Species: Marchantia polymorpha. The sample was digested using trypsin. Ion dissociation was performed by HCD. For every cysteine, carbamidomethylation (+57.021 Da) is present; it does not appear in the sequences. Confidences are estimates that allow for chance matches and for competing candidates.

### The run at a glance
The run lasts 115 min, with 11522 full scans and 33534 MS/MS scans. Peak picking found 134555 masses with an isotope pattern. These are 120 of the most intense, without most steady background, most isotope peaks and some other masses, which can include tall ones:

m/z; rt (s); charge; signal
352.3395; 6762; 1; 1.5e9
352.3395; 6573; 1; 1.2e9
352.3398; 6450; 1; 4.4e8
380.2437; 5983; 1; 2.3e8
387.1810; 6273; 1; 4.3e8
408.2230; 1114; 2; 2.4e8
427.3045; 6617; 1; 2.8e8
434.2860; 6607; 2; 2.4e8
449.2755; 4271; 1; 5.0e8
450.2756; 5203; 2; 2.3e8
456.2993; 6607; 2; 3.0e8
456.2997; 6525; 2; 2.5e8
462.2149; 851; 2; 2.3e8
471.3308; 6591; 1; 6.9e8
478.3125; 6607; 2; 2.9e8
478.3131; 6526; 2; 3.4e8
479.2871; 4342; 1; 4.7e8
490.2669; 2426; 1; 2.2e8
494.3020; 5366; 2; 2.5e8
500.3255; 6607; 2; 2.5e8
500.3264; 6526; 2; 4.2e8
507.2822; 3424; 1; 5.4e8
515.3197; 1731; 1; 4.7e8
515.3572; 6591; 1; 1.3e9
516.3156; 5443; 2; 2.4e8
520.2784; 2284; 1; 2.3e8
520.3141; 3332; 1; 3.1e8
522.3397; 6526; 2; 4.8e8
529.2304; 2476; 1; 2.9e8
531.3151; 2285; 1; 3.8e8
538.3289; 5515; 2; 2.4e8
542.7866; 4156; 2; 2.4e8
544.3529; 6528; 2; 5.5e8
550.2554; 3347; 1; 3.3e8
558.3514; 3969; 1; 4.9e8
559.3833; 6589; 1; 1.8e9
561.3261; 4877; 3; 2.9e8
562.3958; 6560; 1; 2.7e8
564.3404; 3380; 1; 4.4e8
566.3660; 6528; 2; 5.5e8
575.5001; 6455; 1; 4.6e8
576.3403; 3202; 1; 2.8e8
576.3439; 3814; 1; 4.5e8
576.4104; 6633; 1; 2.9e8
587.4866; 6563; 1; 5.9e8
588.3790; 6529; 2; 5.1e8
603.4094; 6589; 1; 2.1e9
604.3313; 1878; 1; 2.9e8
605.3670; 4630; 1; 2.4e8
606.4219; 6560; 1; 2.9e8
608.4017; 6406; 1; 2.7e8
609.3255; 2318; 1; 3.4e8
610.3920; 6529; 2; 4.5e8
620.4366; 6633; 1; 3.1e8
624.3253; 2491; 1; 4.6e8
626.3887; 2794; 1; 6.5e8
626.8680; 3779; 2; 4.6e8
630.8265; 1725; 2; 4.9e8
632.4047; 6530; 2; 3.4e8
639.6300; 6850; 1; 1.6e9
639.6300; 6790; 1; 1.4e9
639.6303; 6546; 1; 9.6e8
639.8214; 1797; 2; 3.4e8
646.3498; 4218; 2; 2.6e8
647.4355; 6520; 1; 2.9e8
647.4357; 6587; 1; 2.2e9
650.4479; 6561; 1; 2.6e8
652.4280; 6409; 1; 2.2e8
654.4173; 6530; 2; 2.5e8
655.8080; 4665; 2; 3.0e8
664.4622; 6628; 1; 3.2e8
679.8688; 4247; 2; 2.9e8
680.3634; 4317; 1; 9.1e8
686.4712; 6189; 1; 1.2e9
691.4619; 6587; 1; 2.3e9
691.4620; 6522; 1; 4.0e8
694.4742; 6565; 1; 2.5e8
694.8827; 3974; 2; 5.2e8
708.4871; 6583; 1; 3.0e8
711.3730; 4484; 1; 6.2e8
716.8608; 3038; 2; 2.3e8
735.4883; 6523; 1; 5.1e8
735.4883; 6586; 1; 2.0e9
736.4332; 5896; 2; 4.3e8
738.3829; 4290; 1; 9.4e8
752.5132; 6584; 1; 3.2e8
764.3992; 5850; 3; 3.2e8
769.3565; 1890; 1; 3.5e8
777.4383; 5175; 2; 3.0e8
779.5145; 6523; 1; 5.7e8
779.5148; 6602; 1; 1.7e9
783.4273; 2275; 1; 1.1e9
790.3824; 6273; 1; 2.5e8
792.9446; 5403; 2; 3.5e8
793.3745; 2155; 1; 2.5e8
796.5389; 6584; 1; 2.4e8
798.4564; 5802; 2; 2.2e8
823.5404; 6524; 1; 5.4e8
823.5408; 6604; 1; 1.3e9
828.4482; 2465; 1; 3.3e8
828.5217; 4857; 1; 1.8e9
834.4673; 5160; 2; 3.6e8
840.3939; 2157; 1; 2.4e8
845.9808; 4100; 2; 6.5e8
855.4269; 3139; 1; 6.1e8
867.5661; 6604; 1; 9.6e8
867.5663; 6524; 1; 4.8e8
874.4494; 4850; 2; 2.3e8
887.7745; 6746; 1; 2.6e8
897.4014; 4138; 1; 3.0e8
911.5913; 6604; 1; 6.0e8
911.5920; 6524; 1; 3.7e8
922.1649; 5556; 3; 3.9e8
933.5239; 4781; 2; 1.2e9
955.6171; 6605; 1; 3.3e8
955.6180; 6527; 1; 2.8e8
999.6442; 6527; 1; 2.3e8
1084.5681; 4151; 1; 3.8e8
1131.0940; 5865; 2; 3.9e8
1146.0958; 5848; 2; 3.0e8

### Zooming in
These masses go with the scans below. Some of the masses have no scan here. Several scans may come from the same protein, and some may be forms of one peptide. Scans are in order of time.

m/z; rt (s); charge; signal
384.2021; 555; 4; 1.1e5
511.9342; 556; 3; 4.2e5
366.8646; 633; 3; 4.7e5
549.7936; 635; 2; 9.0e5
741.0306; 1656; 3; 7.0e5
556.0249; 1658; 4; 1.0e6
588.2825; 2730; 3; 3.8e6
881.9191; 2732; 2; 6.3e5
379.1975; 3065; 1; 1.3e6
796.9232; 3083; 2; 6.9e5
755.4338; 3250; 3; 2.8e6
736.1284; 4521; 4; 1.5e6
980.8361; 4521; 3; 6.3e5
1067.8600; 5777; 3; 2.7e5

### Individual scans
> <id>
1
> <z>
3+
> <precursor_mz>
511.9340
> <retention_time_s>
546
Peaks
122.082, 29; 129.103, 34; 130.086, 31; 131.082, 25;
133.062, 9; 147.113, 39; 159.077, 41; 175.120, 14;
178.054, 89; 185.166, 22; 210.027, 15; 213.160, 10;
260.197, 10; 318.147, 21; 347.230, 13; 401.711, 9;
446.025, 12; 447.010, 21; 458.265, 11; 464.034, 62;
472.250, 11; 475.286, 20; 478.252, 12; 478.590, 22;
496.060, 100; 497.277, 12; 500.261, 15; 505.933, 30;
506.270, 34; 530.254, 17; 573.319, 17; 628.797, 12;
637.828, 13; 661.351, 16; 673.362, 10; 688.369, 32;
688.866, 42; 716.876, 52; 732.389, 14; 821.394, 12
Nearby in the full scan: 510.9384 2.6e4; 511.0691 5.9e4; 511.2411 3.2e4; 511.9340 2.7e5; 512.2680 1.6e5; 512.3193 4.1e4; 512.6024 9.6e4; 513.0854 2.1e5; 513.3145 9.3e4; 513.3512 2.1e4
Interpreted peaks:
147.113 y1
260.197 y2
347.230 y3
475.286 y4
661.351 y6
732.389 y7
573.319 y10 2+
688.369 y12 2+
716.876 y13 2+
478.252 y13 3+
159.077 b2
673.362 b6
401.711 b7 2+
530.254 b10 2+
129.103 y1-H2O
130.086 y1-NH3
458.265 y4-NH3
628.797 b12-H2O 2+
131.082 a2
505.933 p-H2O 3+
506.270 p-H2O 3+ isotope
688.866 y12 2+ isotope
Candidate: TGTERKEAADQSLK (near certain, 99%)
Source protein: 14-3-3 domain-containing protein (Mp_7g14230, A0AAF6BZG6)

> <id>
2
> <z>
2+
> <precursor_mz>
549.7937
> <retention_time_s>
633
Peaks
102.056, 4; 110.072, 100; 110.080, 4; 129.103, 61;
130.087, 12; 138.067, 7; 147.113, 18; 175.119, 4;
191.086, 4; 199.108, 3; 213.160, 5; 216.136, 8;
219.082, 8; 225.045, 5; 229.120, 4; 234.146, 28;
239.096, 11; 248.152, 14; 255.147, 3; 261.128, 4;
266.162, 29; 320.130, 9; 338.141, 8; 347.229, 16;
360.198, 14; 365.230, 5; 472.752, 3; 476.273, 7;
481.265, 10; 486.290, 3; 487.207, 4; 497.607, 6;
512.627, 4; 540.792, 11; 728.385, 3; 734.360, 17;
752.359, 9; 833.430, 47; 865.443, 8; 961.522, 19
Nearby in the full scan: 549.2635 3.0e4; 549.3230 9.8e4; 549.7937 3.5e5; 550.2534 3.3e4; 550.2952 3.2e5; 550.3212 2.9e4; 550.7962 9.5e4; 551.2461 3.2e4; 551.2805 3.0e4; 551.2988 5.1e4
Interpreted peaks:
147.113 y1
234.146 y2
347.229 y3
476.273 y4
734.360 y6
833.430 y7
961.522 y8
481.265 y8 2+
266.162 b2
365.230 b3
752.359 b6
865.443 b7
129.103 y1-H2O
130.087 y1-NH3
216.136 y2-H2O
472.752 y8-NH3 2+
248.152 b2-H2O
540.792 p-H2O 2+
229.120 VE internal
487.207 VEEE internal
102.056 E immonium
110.072 H immonium
Candidate: HKVEEELSK (near certain, 99%)
Source protein: 14-3-3 domain-containing protein (Mp_7g14230, A0AAF6BZG6)

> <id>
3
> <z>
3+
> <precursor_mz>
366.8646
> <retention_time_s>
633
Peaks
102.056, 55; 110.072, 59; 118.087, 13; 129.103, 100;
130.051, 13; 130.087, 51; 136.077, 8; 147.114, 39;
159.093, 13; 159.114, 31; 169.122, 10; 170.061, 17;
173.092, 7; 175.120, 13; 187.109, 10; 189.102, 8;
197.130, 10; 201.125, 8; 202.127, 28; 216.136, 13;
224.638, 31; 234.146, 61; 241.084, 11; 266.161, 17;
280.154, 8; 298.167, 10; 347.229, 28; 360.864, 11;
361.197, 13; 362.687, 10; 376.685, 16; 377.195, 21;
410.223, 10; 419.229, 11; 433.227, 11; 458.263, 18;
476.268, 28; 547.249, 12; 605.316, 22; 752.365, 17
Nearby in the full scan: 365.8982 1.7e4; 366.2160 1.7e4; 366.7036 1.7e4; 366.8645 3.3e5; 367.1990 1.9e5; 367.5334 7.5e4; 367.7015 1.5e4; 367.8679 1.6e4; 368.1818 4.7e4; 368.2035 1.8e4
Same neutral mass as scan 2, at another charge and at about the same time. Shared peaks include that scan's b2, b6, y1, y2, y3 and y4.
Interpreted peaks:
147.114 y1
234.146 y2
347.229 y3
476.268 y4
605.316 y5
266.161 b2
752.365 b6
376.685 b6 2+
433.227 b7 2+
129.103 y1-H2O
130.087 y1-NH3
216.136 y2-H2O
458.263 y4-H2O
360.864 p-H2O 3+
201.125 LS internal
102.056 E immonium
110.072 H immonium
361.197 p-H2O 3+ isotope
Candidate: HKVEEELSK (near certain, 99%)
Source protein: 14-3-3 domain-containing protein (Mp_7g14230, A0AAF6BZG6)

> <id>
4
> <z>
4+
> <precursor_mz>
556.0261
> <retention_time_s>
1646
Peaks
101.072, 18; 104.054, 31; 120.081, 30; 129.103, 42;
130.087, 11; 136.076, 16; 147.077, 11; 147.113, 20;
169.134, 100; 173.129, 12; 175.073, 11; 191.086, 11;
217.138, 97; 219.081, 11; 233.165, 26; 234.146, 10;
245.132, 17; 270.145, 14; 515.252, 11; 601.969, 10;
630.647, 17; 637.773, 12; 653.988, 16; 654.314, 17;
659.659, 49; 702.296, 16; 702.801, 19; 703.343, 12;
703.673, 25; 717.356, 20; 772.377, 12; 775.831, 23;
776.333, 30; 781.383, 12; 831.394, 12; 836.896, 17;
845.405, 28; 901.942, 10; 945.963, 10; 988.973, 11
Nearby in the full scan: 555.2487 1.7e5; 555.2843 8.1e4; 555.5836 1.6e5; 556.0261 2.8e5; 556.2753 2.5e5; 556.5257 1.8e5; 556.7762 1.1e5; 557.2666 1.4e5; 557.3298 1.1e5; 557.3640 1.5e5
Interpreted peaks:
147.113 y1
717.356 y6
831.394 y7
845.405 y14 2+
901.942 y15 2+
630.647 y16 3+
988.973 y17 2+
659.659 y17 3+
703.343 y18 3+
245.132 b2
129.103 y1-H2O
130.087 y1-NH3
772.377 y13-NH3 2+
836.896 y14-NH3 2+
515.252 b9-NH3 2+
217.138 a2
147.077 SS-CO internal
175.073 SS internal
191.086 MS-CO internal
219.081 MS internal
101.072 Q immonium
104.054 M immonium
703.673 y18 3+ isotope
Candidate: IMSSIEQKEESKNNDQNVK (very likely, 90%)
Source protein: 14-3-3 domain-containing protein (Mp_7g14230, A0AAF6BZG6)

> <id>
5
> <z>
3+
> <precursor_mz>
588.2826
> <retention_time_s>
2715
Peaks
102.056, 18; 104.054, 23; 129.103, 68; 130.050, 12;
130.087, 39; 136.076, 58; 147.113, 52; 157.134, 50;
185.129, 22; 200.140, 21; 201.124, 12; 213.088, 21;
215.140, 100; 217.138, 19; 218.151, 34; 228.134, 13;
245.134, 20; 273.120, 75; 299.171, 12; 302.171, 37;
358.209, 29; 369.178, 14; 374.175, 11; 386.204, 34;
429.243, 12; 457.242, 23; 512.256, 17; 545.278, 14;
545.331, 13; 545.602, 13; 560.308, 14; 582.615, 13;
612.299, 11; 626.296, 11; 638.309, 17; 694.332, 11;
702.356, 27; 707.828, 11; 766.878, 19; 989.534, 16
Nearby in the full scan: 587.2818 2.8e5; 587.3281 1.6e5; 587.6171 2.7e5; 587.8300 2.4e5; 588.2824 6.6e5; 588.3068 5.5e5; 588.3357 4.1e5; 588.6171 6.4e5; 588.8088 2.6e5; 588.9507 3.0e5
Interpreted peaks:
147.113 y1
218.151 y2
512.256 y4
638.309 y10 2+
702.356 y11 2+
766.878 y12 2+
130.050 b1
626.296 b10 2+
707.828 b11 2+
129.103 y1-H2O
130.087 y1-NH3
200.140 y2-H2O
201.124 y2-NH3
213.088 b2-H2O
102.056 a1
582.615 p-NH3 3+
104.054 M immonium
136.076 Y immonium
Candidate: (+42.01)-STEKERESYVYMAK (near certain, 99%)
Source protein: 14-3-3 domain-containing protein (Mp_7g14230, A0AAF6BZG6)

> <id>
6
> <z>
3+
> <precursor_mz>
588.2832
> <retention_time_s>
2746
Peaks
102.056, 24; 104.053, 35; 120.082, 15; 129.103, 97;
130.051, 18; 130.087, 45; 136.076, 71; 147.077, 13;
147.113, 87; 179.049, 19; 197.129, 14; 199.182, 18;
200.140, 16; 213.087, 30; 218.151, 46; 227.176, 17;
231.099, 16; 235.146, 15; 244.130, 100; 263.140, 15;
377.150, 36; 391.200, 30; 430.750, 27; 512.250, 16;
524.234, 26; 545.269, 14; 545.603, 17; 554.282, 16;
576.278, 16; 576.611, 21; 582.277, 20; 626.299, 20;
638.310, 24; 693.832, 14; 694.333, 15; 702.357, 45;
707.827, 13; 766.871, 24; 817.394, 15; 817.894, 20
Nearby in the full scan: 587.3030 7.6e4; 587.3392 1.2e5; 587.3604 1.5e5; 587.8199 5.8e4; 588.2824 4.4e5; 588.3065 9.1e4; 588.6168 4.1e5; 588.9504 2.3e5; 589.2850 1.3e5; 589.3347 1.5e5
Same precursor as scan 5. The peaks in common include that scan's b10 2+, b11 2+, y1, y2, y4, y10 2+, y11 2+ and y12 2+.
Interpreted peaks:
147.113 y1
218.151 y2
512.250 y4
638.310 y10 2+
702.357 y11 2+
766.871 y12 2+
817.394 y13 2+
545.269 y13 3+
130.051 b1
231.099 b2
626.299 b10 2+
707.827 b11 2+
129.103 y1-H2O
130.087 y1-NH3
200.140 y2-H2O
693.832 y11-NH3 2+
213.087 b2-H2O
102.056 a1
582.277 p-H2O 3+
235.146 YV-CO internal
263.140 YV internal
104.053 M immonium
136.076 Y immonium
545.603 y13 3+ isotope
694.333 y11-NH3 2+ isotope
817.894 y13 2+ isotope
Candidate: (+42.01)-STEKERESYVYMAK (near certain, 99%)
Source protein: 14-3-3 domain-containing protein (Mp_7g14230, A0AAF6BZG6)

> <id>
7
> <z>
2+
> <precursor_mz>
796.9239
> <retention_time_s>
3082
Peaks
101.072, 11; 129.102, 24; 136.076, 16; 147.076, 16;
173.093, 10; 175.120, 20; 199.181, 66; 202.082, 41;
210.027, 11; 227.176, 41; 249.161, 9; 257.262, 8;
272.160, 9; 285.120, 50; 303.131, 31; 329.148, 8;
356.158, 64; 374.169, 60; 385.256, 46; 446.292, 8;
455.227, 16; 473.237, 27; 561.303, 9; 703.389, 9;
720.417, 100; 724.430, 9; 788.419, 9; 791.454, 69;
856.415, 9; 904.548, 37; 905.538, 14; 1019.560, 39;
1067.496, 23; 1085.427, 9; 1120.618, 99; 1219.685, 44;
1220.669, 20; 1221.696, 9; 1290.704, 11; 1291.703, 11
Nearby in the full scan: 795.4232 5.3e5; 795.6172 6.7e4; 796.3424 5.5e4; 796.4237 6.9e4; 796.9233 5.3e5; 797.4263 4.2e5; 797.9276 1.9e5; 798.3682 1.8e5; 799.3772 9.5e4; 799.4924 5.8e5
Interpreted peaks:
175.120 y1
385.256 y3
720.417 y6
791.454 y7
904.548 y8
1019.560 y9
1120.618 y10
1219.685 y11
202.082 b2
303.131 b3
374.169 b4
473.237 b5
703.389 y6-NH3
285.120 b3-H2O
356.158 b4-H2O
455.227 b5-H2O
856.415 b9-NH3
788.419 p-NH3 2+
173.093 TA internal
272.160 TAV internal
Candidate: SNTAVTDLAPTHPIR (near certain, 99%)
Source protein: 14-3-3 domain-containing protein (Mp_7g14230, A0AAF6BZG6)

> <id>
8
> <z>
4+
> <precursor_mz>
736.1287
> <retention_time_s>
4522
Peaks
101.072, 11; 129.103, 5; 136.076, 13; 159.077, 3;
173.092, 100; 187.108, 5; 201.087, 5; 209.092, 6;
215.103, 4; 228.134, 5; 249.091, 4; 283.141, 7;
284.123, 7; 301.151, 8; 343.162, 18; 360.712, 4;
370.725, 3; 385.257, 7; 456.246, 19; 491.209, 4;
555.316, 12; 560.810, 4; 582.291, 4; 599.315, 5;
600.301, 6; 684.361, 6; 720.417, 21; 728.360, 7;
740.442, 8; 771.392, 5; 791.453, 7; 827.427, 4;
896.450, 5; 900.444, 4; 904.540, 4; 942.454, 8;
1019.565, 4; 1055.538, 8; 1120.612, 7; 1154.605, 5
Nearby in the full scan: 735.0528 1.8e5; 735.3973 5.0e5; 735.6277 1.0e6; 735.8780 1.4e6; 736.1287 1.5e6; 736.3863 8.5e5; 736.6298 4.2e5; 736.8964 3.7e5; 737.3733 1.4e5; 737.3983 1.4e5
Interpreted peaks:
385.257 y3
720.417 y6
360.712 y6 2+
791.453 y7
904.540 y8
1019.565 y9
1120.612 y10
560.810 y10 2+
201.087 b2
896.450 b9-H2O
173.092 a2
159.077 AS internal
101.072 Q immonium
136.076 Y immonium
Candidate: EAADQSLKAYQAASNTAVTDLAPTHPIR at M+2 (very likely, 90%)
Source protein: 14-3-3 domain-containing protein (Mp_7g14230, A0AAF6BZG6)

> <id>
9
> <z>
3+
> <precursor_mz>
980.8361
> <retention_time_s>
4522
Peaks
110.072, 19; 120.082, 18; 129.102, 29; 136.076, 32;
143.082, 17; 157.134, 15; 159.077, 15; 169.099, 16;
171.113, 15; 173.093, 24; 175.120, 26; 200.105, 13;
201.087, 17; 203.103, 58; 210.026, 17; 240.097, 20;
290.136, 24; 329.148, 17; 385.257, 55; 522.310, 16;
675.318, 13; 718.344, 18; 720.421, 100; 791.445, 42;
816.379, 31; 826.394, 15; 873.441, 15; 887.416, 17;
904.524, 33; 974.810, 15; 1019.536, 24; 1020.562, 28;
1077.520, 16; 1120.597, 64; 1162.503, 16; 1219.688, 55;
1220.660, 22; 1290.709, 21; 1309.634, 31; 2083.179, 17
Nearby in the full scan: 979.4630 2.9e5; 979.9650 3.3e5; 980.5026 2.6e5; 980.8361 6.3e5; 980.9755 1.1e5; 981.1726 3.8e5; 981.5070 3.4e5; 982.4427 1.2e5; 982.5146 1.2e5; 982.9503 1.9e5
Interpreted peaks:
175.120 y1
385.257 y3
522.310 y4
720.421 y6
791.445 y7
904.524 y8
1120.597 y10
1219.688 y11
1290.709 y12
201.087 b2
1077.520 b10
826.394 b8-NH3
816.379 b16-H2O 2+
173.093 a2
974.810 p-NH3 3+
143.082 AA internal
159.077 AS internal
169.099 AP internal
171.113 AV internal
200.105 QA internal
110.072 H immonium
136.076 Y immonium
Candidate: EAADQSLKAYQAASNTAVTDLAPTHPIR at M+1 (very likely, 90%)
Source protein: 14-3-3 domain-containing protein (Mp_7g14230, A0AAF6BZG6)

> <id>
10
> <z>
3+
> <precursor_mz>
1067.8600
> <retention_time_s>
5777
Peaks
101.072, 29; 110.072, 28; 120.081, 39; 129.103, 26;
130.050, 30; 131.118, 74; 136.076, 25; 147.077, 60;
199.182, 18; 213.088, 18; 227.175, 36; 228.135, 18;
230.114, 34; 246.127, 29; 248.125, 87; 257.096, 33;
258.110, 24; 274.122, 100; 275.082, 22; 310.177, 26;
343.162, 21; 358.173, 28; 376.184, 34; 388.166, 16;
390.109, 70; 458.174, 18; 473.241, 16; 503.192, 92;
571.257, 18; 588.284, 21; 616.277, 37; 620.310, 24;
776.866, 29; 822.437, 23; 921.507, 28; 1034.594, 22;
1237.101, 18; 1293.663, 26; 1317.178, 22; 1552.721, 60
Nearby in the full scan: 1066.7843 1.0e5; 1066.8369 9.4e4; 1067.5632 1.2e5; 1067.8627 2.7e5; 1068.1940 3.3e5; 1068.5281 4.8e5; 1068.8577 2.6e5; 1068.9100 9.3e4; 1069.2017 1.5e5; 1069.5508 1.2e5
Interpreted peaks:
310.177 y2
473.241 y3
620.310 y4
1552.721 y14
776.866 y14 2+
1293.663 y23 2+
274.122 b2
388.166 b3
503.192 b4
616.277 b5
129.103 y1-H2O
147.077 y2-NH3 2+
246.127 a2
588.284 a5
199.182 IL-CO internal
227.175 IL internal
275.082 CN internal
343.162 NDI internal
390.109 CND internal
110.072 H immonium
120.081 F immonium
136.076 Y immonium
Candidate: ICNDILTIIDEHLVPSSSTGESTVFYYK (very likely, 90%)
Source protein: 14-3-3 domain-containing protein (Mp_7g14230, A0AAF6BZG6)

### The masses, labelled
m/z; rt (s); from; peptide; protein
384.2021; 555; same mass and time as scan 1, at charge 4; TGTERKEAADQSLK; 14-3-3 domain-containing protein (A0AAF6BZG6)
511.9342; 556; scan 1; TGTERKEAADQSLK; 14-3-3 domain-containing protein (A0AAF6BZG6)
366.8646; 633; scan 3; HKVEEELSK; 14-3-3 domain-containing protein (A0AAF6BZG6)
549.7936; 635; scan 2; HKVEEELSK; 14-3-3 domain-containing protein (A0AAF6BZG6)
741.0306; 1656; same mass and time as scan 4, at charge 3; IMSSIEQKEESKNNDQNVK; 14-3-3 domain-containing protein (A0AAF6BZG6)
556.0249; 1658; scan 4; IMSSIEQKEESKNNDQNVK; 14-3-3 domain-containing protein (A0AAF6BZG6)
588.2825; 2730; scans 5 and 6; (+42.01)-STEKERESYVYMAK; 14-3-3 domain-containing protein (A0AAF6BZG6)
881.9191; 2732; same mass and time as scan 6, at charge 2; (+42.01)-STEKERESYVYMAK; 14-3-3 domain-containing protein (A0AAF6BZG6)
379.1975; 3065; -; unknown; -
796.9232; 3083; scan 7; SNTAVTDLAPTHPIR; 14-3-3 domain-containing protein (A0AAF6BZG6)
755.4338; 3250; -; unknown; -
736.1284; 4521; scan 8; EAADQSLKAYQAASNTAVTDLAPTHPIR at M+2; 14-3-3 domain-containing protein (A0AAF6BZG6)
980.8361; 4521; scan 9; EAADQSLKAYQAASNTAVTDLAPTHPIR at M+1; 14-3-3 domain-containing protein (A0AAF6BZG6)
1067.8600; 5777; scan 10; ICNDILTIIDEHLVPSSSTGESTVFYYK; 14-3-3 domain-containing protein (A0AAF6BZG6)

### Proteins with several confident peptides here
- Scans 1, 2, 3, 4, 5, 6, 7, 8, 9 and 10: 7 peptides of 14-3-3 domain-containing protein (Mp_7g14230, A0AAF6BZG6). These scans cover residues 2-15, 65-83, 90-126 and 140-173 of its 264 residues.